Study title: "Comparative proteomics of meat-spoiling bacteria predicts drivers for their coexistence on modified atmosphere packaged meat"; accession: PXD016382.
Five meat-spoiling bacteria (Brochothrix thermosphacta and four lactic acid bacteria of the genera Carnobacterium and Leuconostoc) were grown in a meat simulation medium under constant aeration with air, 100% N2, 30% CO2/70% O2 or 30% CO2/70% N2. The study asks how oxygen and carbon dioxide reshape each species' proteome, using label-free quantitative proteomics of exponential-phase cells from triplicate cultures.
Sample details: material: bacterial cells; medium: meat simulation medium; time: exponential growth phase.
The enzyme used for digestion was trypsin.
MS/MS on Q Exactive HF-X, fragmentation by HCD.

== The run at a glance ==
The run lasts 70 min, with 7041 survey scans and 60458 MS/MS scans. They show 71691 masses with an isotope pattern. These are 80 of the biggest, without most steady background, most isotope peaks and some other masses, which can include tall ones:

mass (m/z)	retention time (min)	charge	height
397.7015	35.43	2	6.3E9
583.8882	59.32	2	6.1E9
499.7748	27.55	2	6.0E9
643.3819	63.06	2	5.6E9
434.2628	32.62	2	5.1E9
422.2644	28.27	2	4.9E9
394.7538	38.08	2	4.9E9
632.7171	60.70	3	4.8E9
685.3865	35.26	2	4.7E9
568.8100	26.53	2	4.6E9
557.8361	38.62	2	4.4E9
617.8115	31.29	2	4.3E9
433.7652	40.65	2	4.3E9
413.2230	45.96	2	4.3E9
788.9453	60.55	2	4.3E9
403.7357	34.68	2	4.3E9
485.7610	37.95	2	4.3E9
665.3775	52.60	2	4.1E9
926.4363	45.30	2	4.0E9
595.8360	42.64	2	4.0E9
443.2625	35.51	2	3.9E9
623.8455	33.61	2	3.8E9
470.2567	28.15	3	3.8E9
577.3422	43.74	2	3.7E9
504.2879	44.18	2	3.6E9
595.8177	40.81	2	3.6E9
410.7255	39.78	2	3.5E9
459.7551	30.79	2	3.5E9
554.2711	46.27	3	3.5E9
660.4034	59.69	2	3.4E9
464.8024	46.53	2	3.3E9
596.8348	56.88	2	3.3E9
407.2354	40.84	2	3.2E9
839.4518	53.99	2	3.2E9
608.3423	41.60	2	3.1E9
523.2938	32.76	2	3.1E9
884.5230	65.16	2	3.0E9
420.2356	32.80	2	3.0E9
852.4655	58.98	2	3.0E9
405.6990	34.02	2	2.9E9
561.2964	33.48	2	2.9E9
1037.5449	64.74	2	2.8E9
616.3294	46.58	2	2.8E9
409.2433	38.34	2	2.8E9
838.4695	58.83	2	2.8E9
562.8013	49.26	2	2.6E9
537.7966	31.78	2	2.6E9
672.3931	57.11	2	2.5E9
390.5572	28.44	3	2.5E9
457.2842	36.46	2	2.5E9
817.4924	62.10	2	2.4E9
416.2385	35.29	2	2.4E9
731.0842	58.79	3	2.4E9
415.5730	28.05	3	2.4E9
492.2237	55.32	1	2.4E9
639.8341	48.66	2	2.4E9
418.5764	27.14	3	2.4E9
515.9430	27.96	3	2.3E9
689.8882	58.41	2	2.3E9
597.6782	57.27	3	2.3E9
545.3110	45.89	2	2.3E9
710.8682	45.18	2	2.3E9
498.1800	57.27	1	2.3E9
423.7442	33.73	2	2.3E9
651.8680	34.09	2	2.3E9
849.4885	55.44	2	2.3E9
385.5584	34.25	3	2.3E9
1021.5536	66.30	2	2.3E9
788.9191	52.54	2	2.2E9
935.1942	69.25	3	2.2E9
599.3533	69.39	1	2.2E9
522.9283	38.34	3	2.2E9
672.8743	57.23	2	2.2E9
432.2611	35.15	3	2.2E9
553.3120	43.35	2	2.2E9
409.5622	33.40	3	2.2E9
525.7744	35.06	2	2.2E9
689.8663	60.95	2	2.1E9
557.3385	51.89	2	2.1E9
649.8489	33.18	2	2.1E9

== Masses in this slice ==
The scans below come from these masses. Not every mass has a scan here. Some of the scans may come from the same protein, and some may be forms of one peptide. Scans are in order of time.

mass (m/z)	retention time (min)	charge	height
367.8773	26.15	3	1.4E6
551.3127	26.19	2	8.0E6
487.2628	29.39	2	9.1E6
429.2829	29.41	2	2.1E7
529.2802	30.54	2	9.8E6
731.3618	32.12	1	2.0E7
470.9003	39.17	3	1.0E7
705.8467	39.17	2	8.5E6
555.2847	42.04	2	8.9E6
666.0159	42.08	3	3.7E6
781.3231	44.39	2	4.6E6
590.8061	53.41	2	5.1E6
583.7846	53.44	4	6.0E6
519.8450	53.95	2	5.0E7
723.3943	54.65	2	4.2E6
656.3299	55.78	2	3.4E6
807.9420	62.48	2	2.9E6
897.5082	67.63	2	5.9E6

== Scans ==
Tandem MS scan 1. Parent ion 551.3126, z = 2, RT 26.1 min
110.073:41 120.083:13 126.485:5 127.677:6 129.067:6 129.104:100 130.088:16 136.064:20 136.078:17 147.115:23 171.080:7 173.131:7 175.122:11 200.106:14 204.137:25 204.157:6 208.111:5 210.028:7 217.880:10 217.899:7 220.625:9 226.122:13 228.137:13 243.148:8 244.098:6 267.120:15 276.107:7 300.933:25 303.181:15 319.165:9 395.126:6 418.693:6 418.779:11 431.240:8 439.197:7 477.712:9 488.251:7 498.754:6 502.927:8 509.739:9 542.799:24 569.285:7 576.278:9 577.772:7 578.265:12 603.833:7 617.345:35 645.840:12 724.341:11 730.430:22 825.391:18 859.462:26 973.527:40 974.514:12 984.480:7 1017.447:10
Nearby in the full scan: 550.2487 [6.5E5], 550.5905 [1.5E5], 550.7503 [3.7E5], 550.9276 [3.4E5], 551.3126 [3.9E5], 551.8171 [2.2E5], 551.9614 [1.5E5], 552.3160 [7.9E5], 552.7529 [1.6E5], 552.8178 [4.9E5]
Fragment matches: 175.122: y1 +R, 303.181: y3 +GA, 431.240: y4 +Q, 617.345: y6 +SV, 730.430: y7 +I, 973.527: y9 +NE, 243.148: b2 +KN, 226.122: b2-NH3, 542.799: p-NH3++
Proposed peptide: KNEISVQGAR
Match probability: 99%
Competing matches: none close

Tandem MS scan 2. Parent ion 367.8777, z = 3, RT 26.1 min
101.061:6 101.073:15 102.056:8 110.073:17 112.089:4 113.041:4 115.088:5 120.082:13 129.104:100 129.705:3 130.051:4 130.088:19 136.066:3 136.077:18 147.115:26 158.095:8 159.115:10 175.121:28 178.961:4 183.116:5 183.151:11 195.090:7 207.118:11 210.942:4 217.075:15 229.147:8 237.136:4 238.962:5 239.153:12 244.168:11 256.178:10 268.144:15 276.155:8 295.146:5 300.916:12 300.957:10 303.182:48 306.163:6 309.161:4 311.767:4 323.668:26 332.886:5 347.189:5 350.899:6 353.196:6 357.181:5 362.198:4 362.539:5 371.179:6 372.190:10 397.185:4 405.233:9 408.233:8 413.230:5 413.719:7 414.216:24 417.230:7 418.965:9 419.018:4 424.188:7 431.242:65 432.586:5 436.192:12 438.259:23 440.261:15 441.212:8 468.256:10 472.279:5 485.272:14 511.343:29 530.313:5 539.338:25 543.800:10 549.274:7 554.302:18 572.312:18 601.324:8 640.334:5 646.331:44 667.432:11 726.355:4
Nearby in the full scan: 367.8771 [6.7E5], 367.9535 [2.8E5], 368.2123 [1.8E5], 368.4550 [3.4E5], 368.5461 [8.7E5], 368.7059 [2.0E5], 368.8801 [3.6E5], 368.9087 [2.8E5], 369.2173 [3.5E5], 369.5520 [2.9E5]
Same neutral mass as scan 1, in a different charge state and at about the same time. Recurring here: scan 1's y1, y3 and y4.
Fragment matches: 175.121: y1 +R, 303.182: y3 +GA, 431.242: y4 +Q, 530.313: y5 +V, 372.190: b3 +KNE, 572.312: b5 +IS, 158.095: y1-NH3, 413.230: y4-H2O, 414.216: y4-NH3, 468.256: b4-NH3, 554.302: b5-H2O, 362.198: p-NH3+++, 357.181: internal-NEI, 101.073: imm Q, 102.056: imm E, 112.089: imm R-NH3
Proposed peptide: KNEISVQGAR
Match probability: 99%
Competing matches: none close

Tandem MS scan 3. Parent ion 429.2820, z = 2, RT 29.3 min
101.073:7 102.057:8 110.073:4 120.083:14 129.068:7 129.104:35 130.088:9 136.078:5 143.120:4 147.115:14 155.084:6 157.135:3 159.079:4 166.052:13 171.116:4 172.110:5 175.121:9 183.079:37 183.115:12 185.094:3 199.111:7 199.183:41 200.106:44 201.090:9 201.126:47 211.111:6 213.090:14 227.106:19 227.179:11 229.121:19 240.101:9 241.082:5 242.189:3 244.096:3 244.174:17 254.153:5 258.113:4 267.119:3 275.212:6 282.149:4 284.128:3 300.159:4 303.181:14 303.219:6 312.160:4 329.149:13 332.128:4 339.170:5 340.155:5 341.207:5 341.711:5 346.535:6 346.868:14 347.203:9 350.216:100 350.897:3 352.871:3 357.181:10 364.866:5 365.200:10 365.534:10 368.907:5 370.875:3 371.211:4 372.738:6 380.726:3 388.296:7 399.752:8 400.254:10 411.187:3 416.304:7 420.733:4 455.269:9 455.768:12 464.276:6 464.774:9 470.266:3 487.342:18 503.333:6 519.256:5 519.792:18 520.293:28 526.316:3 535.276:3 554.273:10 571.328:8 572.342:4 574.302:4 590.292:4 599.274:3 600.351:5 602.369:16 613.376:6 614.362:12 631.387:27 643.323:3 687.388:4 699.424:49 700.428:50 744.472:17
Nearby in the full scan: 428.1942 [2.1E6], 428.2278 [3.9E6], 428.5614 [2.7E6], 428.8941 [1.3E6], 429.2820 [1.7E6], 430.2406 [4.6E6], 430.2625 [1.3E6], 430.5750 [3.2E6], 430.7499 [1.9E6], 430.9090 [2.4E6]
Fragment matches: 147.115: y1 +K, 275.212: y2 +K, 388.296: y3 +I, 631.387: y5 +QD, 744.472: y6 +L, 372.738: y6++, 227.179: b2 +LL, 470.266: b4 +QD, 129.104: y1-H2O, 130.088: y1-NH3, 613.376: y5-H2O, 614.362: y5-NH3, 199.183: a2, 101.073: imm Q
Proposed peptide: LLQDIKK
Match probability: 90%
Competing matches: none close

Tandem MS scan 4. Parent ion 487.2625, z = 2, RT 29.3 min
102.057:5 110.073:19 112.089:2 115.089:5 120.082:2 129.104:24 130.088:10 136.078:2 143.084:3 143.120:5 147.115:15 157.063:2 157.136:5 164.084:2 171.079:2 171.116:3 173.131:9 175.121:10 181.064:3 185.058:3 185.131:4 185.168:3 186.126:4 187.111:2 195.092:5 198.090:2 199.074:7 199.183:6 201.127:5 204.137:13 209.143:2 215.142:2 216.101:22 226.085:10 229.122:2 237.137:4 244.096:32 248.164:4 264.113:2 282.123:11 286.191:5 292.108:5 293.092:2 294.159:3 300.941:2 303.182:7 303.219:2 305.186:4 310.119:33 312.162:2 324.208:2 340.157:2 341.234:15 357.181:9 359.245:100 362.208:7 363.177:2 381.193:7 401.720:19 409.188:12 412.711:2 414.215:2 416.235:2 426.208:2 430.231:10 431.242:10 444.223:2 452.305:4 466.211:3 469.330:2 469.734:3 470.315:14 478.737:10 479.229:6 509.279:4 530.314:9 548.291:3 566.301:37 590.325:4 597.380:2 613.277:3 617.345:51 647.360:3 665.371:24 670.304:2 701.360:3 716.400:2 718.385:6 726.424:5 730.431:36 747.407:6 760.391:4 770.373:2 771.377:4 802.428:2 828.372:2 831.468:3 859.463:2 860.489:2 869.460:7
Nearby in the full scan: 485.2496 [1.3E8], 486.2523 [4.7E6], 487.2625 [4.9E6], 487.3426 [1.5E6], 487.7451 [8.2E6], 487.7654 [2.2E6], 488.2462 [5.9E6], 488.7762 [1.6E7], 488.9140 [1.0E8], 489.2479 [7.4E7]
Compared with scan 1, the neutral mass is about 128.10 Da lighter. Recurring here: scan 1's y1, y3, y4, y6 and y7.
Fragment matches: 175.121: y1 +R, 303.182: y3 +GA, 431.242: y4 +Q, 530.314: y5 +V, 617.345: y6 +S, 730.431: y7 +I, 244.096: b2 +NE, 357.181: b3 +I, 414.215: y4-NH3, 226.085: b2-H2O, 340.157: b3-NH3, 426.208: b4-H2O, 216.101: a2, 102.057: imm E, 112.089: imm R-NH3
Proposed peptide: NEISVQGAR
Match probability: 99%
Competing matches: none close

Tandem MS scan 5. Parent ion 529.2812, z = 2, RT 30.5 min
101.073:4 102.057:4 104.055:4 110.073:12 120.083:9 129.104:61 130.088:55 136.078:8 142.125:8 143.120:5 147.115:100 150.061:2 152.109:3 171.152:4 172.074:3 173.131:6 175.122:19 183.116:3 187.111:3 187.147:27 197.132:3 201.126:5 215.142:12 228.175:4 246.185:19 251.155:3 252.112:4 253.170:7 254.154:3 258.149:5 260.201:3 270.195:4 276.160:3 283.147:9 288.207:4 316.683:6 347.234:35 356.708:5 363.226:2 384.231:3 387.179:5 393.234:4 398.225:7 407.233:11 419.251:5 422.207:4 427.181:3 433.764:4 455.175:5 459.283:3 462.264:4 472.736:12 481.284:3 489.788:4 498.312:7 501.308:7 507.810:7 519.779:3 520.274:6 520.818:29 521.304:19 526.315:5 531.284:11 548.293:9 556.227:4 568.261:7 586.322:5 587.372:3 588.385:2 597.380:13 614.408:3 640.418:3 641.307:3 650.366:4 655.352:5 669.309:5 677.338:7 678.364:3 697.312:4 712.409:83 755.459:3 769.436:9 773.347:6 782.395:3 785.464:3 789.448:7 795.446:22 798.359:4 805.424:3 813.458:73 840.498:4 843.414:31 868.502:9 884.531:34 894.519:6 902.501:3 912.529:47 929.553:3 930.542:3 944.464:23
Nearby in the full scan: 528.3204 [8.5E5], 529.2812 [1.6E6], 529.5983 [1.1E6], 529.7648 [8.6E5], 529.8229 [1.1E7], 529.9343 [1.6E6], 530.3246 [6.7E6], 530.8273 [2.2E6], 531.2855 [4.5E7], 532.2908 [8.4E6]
Fragment matches: 147.115: y1 +K, 276.160: y2 +E, 655.352: y5 +EHI, 843.414: y7 +GM, 422.207: y7++, 944.464: y8 +T, 472.736: y8++, 215.142: b2 +IT, 669.309: b6, 782.395: b7 +I, 129.104: y1-H2O, 130.088: y1-NH3, 258.149: y2-H2O, 197.132: b2-H2O, 254.154: b3-H2O, 187.147: a2, 520.274: p-H2O++, 455.175: internal-GMEH, 102.057: imm E, 104.055: imm M, 110.073: imm H
Proposed peptide: ITGMEHIEK
Match probability: 99%
Competing matches: none close

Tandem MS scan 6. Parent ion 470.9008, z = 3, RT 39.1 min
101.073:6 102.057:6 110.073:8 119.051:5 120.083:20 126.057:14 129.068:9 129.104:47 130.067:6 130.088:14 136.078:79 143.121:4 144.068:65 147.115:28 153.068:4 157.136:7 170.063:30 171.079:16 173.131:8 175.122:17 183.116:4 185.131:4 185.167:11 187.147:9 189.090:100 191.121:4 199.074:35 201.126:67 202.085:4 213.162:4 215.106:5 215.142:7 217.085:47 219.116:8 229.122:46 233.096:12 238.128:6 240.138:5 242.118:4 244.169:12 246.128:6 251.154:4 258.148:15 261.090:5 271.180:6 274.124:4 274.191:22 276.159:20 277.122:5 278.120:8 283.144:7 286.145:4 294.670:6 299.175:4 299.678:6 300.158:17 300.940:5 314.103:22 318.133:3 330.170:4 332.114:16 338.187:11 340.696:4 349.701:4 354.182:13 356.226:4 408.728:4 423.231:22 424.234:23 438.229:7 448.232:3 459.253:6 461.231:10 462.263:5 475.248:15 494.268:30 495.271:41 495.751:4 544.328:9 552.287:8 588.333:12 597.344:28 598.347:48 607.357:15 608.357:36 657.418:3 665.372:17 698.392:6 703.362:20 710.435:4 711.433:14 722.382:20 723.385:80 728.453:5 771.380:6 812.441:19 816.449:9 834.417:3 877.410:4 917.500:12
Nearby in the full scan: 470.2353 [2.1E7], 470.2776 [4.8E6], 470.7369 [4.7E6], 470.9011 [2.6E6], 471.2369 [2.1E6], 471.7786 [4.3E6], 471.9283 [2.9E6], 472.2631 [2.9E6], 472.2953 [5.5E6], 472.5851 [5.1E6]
Fragment matches: 175.122: y1 +R, 338.187: y2 +Y, 475.248: y3 +H, 238.128: y3++, 588.333: y4 +I, 294.670: y4++, 703.362: y5 +D, 816.449: y6 +L, 408.728: y6++, 917.500: y7 +T, 459.253: y7++, 278.120: b2 +YN, 261.090: b2-NH3, 102.057: imm E, 110.073: imm H, 136.078: imm Y
Proposed peptide: YNSETLDIHYR
Match probability: 90%
Competing matches: none close
Looks chimeric with: DTDLAFEK (2+, m/z 469.73): 147.115: y1, 217.085: b2, 276.159: y2, 332.114: b3, 423.231: y3, 494.268: y4, 607.357: y5, 722.382: y6

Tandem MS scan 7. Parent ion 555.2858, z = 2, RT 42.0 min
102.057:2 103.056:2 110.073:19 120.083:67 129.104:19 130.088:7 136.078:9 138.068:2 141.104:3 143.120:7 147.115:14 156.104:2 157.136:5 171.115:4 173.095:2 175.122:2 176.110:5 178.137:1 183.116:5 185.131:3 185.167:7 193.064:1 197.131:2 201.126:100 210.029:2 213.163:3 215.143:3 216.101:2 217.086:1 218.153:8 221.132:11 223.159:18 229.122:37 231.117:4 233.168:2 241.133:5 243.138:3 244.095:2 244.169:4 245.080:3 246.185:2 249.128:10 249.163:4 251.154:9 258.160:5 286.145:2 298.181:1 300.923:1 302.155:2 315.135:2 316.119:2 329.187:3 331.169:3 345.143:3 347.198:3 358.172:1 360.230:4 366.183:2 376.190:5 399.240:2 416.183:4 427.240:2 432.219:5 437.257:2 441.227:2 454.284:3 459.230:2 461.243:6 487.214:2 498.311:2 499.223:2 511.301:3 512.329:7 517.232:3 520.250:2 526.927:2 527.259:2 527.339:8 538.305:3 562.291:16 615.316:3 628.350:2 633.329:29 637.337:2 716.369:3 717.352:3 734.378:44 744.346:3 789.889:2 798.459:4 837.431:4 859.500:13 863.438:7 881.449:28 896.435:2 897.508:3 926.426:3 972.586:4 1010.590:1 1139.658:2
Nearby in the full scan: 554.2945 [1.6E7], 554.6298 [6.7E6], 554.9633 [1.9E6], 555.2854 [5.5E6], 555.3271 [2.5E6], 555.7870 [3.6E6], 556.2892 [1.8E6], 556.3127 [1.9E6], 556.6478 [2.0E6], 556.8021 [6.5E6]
Fragment matches: 147.115: y1 +K, 218.153: y2 +A, 347.198: y3 +E, 461.243: y4 +N, 562.291: y5 +T, 633.329: y6 +A, 734.378: y7 +T, 881.449: y8 +F, 441.227: y8++, 229.122: b2 +DL, 376.190: b3 +F, 129.104: y1-H2O, 130.088: y1-NH3, 329.187: y3-H2O, 615.316: y6-H2O, 716.369: y7-H2O, 717.352: y7-NH3, 863.438: y8-H2O, 432.219: y8-H2O++, 459.230: b4-H2O, 201.126: a2, 173.095: internal-TA, 216.101: internal-TN, 221.132: internal-FT-CO, 231.117: internal-FT-H2O, 244.095: internal-NE, 249.128: internal-FT, 315.135: internal-NEA, 345.143: internal-TNE, 416.183: internal-ATNE, 102.057: imm E, 120.083: imm F
Proposed peptide: DLFTATNEAK
Match probability: 99%
Competing matches: none close
Looks chimeric with: HIDASLIGGVK (2+, m/z 555.33): 246.185: y2, 251.154: b2, 360.230: y4, 366.183: b3, 637.337: b6, 859.500: y9, 972.586: y10

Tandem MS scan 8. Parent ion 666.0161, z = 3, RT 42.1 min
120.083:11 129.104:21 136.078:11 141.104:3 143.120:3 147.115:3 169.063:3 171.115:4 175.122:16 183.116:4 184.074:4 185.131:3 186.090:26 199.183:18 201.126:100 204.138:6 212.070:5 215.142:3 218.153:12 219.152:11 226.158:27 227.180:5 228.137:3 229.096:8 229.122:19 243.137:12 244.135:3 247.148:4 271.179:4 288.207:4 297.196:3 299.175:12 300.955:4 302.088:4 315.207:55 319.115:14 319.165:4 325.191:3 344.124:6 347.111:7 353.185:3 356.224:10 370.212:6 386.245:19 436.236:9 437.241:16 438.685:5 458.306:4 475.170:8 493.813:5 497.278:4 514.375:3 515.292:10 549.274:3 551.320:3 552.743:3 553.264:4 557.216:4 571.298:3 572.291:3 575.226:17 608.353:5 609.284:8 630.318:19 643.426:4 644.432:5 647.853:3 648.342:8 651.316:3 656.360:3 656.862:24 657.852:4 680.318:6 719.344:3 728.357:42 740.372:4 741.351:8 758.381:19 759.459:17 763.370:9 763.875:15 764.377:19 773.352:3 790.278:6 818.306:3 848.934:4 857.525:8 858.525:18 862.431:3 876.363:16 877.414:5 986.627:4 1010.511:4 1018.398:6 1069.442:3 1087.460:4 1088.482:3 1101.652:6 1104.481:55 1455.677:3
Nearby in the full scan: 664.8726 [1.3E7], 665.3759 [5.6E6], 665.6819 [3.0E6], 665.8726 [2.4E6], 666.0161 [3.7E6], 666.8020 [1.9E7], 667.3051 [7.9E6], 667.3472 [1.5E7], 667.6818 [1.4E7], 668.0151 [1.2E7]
Fragment matches: 175.122: y1 +R, 1010.511: y9, 651.316: y12++ +SGF, 728.357: y14++ +PG, 763.875: y15++ +A, 848.934: y17++ +AV, 186.090: b2 +AN, 299.175: b3 +I, 370.212: b4 +A, 719.344: y14-H2O++, 169.063: b2-NH3, 353.185: b4-NH3, 271.179: a3, 120.083: imm F, 136.078: imm Y, 764.377: y15++ M+1
Proposed peptide: ANIAVAPGSGFGSEGKDYVR selected as M+1
Match probability: 85%
Competing matches: none close

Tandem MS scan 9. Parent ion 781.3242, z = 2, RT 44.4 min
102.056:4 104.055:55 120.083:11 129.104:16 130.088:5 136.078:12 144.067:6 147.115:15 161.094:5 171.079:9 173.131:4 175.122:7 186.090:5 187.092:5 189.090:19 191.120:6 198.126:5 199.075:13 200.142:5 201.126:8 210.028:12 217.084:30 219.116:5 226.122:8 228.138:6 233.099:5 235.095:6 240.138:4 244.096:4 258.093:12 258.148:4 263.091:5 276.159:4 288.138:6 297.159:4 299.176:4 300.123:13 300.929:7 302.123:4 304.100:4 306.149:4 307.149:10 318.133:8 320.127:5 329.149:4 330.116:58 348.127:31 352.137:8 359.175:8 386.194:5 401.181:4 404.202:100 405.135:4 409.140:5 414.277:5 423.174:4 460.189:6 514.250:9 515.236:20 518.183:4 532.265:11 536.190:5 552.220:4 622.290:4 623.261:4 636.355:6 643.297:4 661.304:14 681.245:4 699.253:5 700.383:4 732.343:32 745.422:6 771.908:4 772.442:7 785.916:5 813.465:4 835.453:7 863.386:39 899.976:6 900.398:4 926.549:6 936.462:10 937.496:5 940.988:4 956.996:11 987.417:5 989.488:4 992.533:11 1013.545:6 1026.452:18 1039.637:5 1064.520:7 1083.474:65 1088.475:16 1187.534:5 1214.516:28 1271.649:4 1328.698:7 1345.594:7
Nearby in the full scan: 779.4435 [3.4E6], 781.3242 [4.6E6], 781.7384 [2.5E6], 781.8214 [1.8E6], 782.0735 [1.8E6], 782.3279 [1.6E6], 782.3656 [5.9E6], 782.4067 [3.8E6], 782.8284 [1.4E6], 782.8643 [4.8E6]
Fragment matches: 147.115: y1 +K, 307.149: y2 +C(cam), 404.202: y3 +P, 532.265: y4 +Q, 661.304: y5 +E, 732.343: y6 +A, 863.386: y7 +M, 1026.452: y8 +Y, 1083.474: y9 +G, 1214.516: y10 +M, 217.084: b2 +DT, 348.127: b3 +M, 536.190: b5 +MG, 699.253: b6 +Y, 129.104: y1-H2O, 130.088: y1-NH3, 514.250: y4-H2O, 515.236: y4-NH3, 643.297: y5-H2O, 199.075: b2-H2O, 330.116: b3-H2O, 518.183: b5-H2O, 681.245: b6-H2O, 189.090: a2, 198.126: internal-QP-CO, 226.122: internal-QP, 233.099: internal-TM, 235.095: internal-MM-CO, 258.093: internal-PC(cam), 263.091: internal-MM, 329.149: internal-AEQ, 352.137: internal-MGY, 423.174: internal-GYMA, 460.189: internal-MAEQ, 102.056: imm E, 104.055: imm M, 136.078: imm Y
Proposed peptide: DTMMGYMAEQPC(cam)K
Match probability: 99%
Competing matches: none close

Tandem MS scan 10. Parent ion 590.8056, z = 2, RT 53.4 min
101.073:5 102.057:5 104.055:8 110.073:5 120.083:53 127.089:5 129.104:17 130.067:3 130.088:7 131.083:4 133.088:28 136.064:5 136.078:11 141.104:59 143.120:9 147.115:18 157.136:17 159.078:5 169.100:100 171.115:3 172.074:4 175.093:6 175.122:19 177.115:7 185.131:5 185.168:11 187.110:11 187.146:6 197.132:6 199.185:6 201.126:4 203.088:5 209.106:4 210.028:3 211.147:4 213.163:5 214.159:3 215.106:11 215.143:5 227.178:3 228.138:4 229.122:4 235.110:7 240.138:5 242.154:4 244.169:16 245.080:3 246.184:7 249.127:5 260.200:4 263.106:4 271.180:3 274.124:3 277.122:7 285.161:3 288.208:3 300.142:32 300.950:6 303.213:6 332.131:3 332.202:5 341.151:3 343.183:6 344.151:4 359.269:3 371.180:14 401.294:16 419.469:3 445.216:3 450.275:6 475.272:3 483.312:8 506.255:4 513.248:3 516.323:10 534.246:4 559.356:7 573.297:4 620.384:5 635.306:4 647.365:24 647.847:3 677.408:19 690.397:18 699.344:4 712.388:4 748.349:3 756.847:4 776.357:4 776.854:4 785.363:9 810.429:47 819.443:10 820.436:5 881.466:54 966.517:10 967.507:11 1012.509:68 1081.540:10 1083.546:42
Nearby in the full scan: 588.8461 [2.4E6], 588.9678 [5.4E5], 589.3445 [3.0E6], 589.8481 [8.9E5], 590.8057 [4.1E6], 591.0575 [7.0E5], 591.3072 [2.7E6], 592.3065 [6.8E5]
Fragment matches: 147.115: y1 +K, 246.184: y2 +V, 359.269: y3 +I, 559.356: y5 +AE, 690.397: y6 +M, 819.443: y7 +E, 966.517: y8 +F, 1081.540: y9 +D, 215.106: b2 +VD, 129.104: y1-H2O, 130.088: y1-NH3, 271.180: y5-H2O++, 187.110: a2, 102.057: imm E, 104.055: imm M, 120.083: imm F
Proposed peptide: VDFEMAEIVK
Match probability: 90%
Competing matches: none close
Looks chimeric with: PAMAYMDIIR (2+, m/z 590.80): 169.100: b2, 175.122: y1, 288.208: y2, 300.142: b3, 371.180: b4, 401.294: y3, 516.323: y4, 534.246: b5, 647.365: y5, 810.429: y6, 881.466: y7, 1012.509: y8, 1083.546: y9

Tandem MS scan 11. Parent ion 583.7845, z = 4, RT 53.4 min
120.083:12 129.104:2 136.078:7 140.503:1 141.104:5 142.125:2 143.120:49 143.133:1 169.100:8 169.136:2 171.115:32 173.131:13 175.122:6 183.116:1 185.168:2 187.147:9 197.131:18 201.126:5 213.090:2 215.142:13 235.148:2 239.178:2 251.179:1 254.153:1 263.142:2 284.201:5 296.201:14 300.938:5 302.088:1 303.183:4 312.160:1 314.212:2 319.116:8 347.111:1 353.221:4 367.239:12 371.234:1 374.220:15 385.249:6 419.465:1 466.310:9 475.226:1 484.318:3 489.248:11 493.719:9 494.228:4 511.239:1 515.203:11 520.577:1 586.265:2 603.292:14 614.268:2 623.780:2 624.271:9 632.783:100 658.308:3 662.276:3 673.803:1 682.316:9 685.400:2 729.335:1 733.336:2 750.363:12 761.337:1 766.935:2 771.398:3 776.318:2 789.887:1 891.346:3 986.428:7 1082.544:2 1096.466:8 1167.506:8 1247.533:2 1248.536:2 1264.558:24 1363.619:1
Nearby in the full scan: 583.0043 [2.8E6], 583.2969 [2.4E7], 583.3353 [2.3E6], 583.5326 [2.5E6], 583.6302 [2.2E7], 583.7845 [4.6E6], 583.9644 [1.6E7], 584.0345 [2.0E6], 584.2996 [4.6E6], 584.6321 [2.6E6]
Fragment matches: 729.335: y6, 986.428: y8 +PC(cam), 493.719: y8++, 520.577: y13+++, 511.239: b4, 658.308: b5 +F, 771.398: b6 +L, 1082.544: b9 +PDV, 129.104: y1-H2O, 215.142: a2, 120.083: imm F, 136.078: imm Y
Proposed peptide: IEMHFLPDVYVPC(cam)EVC(cam)HGK selected as M+2
Match probability: 60%
Competing matches: none close

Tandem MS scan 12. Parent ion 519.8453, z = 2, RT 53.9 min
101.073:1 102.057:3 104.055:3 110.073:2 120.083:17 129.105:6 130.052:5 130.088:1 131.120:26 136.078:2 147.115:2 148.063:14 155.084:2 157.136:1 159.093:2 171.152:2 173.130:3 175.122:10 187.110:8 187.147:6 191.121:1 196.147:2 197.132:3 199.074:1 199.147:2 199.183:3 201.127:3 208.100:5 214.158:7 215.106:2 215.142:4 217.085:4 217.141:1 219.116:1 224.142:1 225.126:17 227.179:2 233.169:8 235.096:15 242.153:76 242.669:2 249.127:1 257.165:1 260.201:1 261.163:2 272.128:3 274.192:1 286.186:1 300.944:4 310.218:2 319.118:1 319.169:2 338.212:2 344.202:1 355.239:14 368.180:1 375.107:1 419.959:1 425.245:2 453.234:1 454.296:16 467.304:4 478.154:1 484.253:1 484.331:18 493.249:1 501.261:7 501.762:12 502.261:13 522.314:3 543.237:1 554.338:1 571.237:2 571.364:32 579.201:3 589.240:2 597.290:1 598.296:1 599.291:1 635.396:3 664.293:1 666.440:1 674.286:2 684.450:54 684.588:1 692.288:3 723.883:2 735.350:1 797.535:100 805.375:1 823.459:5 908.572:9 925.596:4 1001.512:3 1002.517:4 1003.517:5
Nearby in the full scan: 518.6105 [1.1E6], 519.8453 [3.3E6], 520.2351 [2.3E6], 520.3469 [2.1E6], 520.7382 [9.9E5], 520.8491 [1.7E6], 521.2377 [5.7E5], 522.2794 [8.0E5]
Fragment matches: 175.122: y1 +R, 274.192: y2 +V, 484.331: y4 +PL, 242.669: y4++, 571.364: y5 +S, 286.186: y5++, 684.450: y6 +L, 797.535: y7 +I, 925.596: y8 +Q, 242.153: b2 +IQ, 355.239: b3 +I, 257.165: y2-NH3, 467.304: y4-NH3, 554.338: y5-NH3, 666.440: y6-H2O, 908.572: y8-NH3, 454.296: y8-H2O++, 224.142: b2-H2O, 225.126: b2-NH3, 338.212: b3-NH3, 214.158: a2, 173.130: internal-LS-CO, 199.183: internal-IL-CO, 201.127: internal-LS, 227.179: internal-IL, 310.218: internal-PLV, 101.073: imm Q
Proposed peptide: IQILSPLVR
Match probability: 99%
Competing matches: none close

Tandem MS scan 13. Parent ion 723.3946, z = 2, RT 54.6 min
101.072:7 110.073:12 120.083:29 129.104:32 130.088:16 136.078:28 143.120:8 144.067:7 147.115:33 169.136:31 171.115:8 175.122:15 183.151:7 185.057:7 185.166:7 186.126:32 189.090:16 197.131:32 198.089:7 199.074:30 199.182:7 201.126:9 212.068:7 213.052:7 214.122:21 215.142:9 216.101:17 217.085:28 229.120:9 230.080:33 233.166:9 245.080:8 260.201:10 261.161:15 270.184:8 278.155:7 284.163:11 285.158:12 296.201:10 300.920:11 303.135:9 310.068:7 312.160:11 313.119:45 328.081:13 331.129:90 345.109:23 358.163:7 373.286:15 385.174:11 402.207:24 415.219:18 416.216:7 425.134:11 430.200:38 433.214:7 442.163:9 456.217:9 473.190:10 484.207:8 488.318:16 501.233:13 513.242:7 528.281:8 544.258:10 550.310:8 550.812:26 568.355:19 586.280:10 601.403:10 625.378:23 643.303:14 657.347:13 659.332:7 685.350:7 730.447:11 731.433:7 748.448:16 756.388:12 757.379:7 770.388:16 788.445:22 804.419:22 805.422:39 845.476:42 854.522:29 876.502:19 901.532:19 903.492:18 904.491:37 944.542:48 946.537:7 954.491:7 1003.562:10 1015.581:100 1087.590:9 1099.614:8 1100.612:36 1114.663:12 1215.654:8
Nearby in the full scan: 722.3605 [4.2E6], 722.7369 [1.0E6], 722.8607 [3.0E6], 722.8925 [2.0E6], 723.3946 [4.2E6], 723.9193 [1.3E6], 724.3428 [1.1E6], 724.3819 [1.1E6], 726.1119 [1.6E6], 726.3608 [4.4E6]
Fragment matches: no ion series assigned
Proposed peptide: no reliable match

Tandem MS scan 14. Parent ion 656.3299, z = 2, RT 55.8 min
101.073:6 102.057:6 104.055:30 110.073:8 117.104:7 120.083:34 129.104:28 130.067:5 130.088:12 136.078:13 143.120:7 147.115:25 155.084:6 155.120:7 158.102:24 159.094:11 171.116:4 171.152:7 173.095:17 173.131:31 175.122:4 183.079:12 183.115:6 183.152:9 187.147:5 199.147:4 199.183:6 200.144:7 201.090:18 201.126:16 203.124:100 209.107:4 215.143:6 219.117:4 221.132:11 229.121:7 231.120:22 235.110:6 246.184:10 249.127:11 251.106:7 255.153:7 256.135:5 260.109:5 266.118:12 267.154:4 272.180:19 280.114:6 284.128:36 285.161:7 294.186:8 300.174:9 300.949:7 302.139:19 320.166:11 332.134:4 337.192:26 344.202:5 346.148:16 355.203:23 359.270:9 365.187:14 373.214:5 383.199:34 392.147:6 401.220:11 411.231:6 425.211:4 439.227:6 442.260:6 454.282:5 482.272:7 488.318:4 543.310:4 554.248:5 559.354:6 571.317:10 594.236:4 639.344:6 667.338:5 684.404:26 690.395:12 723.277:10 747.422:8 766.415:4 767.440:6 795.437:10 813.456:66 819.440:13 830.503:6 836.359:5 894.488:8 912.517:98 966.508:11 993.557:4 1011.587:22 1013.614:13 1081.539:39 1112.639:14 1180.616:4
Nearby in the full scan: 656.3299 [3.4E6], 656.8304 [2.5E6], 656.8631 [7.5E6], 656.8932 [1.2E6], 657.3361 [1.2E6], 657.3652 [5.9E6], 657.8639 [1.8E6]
Compared with scan 10, this peptide measures about 131.05 Da heavier. Recurring here: scan 10's y1, y2, y3, y5, y6, y7, y8 and y9. Moved by the same mass: that scan's b2 to 346.148 (b3 here).
Fragment matches: 147.115: y1 +K, 246.184: y2 +V, 359.270: y3 +I, 488.318: y4 +E, 559.354: y5 +A, 690.395: y6 +M, 819.440: y7 +E, 966.508: y8 +F, 1081.539: y9 +D, 1180.616: y10 +V, 231.120: b2 +MV, 346.148: b3 +D, 129.104: y1-H2O, 130.088: y1-NH3, 401.220: y7-H2O++, 203.124: a2, 332.134: internal-EMA, 392.147: internal-DFE, 102.057: imm E, 104.055: imm M, 120.083: imm F
Proposed peptide: MVDFEMAEIVK
Match probability: 99%
Competing matches: none close

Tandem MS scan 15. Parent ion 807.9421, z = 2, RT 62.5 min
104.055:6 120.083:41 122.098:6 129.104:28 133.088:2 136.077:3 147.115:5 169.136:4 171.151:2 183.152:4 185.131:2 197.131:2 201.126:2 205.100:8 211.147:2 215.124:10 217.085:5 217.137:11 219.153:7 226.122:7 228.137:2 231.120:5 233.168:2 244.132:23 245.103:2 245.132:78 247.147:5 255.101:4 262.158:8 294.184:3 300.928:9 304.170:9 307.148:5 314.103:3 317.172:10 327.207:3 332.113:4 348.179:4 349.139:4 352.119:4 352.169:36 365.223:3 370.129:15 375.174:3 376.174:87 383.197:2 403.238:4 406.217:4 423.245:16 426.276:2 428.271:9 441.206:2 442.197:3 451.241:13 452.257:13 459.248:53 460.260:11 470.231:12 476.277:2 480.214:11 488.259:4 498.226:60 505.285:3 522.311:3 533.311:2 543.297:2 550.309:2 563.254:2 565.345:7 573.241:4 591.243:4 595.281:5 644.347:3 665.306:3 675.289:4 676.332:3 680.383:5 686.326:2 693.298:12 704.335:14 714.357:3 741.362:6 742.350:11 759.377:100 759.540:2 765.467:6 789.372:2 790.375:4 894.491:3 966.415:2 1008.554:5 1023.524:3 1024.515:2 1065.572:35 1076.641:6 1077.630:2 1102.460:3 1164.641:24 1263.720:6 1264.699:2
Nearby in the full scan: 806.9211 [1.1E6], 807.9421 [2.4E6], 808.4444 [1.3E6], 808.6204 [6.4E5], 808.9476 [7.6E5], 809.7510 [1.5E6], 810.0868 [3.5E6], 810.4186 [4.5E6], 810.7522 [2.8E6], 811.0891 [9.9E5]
Fragment matches: 147.115: y1 +K, 294.184: y2 +F, 365.223: y3 +A, 452.257: y4 +S, 565.345: y5 +I, 765.467: y7 +SI, 1008.554: y9 +NE, 1065.572: y10 +G, 1164.641: y11 +V, 1263.720: y12 +V, 205.100: b2 +FG, 352.169: b3 +F, 451.241: b4 +V, 550.309: b5 +V, 129.104: y1-H2O, 423.245: a4, 522.311: a5, 304.170: internal-GFV, 403.238: internal-GFVV, 120.083: imm F
Proposed peptide: FGFVVGNESIISAFK
Match probability: 99%
Competing matches: none close

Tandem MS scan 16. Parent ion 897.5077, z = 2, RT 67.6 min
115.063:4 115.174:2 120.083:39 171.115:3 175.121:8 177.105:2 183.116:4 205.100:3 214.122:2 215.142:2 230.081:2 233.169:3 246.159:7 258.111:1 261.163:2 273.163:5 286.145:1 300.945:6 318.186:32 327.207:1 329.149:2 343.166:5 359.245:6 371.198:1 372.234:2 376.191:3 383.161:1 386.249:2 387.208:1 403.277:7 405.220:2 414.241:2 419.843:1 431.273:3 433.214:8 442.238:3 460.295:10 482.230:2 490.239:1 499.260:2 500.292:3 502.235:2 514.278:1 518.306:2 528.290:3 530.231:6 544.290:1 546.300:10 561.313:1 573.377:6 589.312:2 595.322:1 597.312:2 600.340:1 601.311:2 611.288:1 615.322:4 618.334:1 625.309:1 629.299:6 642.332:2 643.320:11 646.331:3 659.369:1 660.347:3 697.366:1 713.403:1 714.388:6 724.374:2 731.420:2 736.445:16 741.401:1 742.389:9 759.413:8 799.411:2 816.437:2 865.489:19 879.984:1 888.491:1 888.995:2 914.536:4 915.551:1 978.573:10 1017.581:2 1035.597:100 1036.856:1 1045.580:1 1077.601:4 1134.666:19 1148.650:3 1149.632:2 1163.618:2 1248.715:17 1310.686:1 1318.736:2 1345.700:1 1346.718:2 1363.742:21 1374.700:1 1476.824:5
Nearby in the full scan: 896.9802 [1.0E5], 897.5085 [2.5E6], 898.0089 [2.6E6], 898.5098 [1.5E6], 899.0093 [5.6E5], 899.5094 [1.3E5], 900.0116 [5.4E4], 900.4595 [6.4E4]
Fragment matches: 175.121: y1 +R, 246.159: y2 +A, 359.245: y3 +L, 460.295: y4 +T, 573.377: y5 +L, 736.445: y6 +Y, 865.489: y7 +E, 978.573: y8 +L, 1035.597: y9 +G, 518.306: y9++, 1134.666: y10 +V, 1248.715: y11 +N, 1363.742: y12 +D, 1476.824: y13 +L, 171.115: b2 +LG, 318.186: b3 +F, 431.273: b4 +L, 546.300: b5 +D, 660.347: b6 +N, 759.413: b7 +V, 816.437: b8 +G, 1017.581: y9-H2O, 1346.718: y12-NH3, 528.290: b5-H2O, 642.332: b6-H2O, 643.320: b6-NH3, 741.401: b7-H2O, 742.389: b7-NH3, 799.411: b8-NH3, 403.277: a4, 731.420: a7, 888.995: p-NH3++, 177.105: internal-GF-CO, 205.100: internal-GF, 214.122: internal-NV, 215.142: internal-LT, 230.081: internal-DN, 233.169: internal-FL-CO, 261.163: internal-FL, 329.149: internal-DNV, 343.166: internal-LDN, 376.191: internal-FLD, 433.214: internal-GFLD, 442.238: internal-LDNV, 490.239: internal-FLDN, 120.083: imm F
Proposed peptide: LGFLDNVGLEYLTLAR
Match probability: 99%
Competing matches: none close

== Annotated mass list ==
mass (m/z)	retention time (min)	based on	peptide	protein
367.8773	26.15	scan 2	KNEISVQGAR	uvrA
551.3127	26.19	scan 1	KNEISVQGAR	uvrA
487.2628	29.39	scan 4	NEISVQGAR	uvrA
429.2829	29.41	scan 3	LLQDIKK	uvrA
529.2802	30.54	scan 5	ITGMEHIEK	uvrA
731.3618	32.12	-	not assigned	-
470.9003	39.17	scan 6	YNSETLDIHYR	uvrA
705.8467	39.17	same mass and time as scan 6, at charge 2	YNSETLDIHYR	uvrA
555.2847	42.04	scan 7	DLFTATNEAK	uvrA
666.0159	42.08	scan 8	ANIAVAPGSGFGSEGKDYVR selected as M+1	mtnE
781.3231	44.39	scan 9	DTMMGYMAEQPC(cam)K	uvrA
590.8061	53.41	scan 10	VDFEMAEIVK	mtnE
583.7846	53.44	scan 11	IEMHFLPDVYVPC(cam)EVC(cam)HGK selected as M+2 (uncertain)	uvrA, if the peptide is right
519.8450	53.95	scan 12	IQILSPLVR	uvrA
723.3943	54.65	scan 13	not assigned	-
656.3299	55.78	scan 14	MVDFEMAEIVK	mtnE
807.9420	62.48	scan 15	FGFVVGNESIISAFK	mtnE
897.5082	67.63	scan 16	LGFLDNVGLEYLTLAR	uvrA

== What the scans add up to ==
- Scans 1, 2, 3, 4, 5, 6, 7, 9, 12 and 16: 9 peptides of UvrABC system protein A (uvrA, A0A2X0SCH9). These scans cover residues 4-13, 151-159, 168-174, 396-408, 468-483, 675-683, 712-721 and 770-780 of its 956 residues. Scan 11 may belong here too.
- Scans 8, 10, 14 and 15: 4 peptides of Aspartate aminotransferase (mtnE, A0A1D2LZ78). These scans cover residues 1-11, 250-264 and 348-367 of its 390 residues.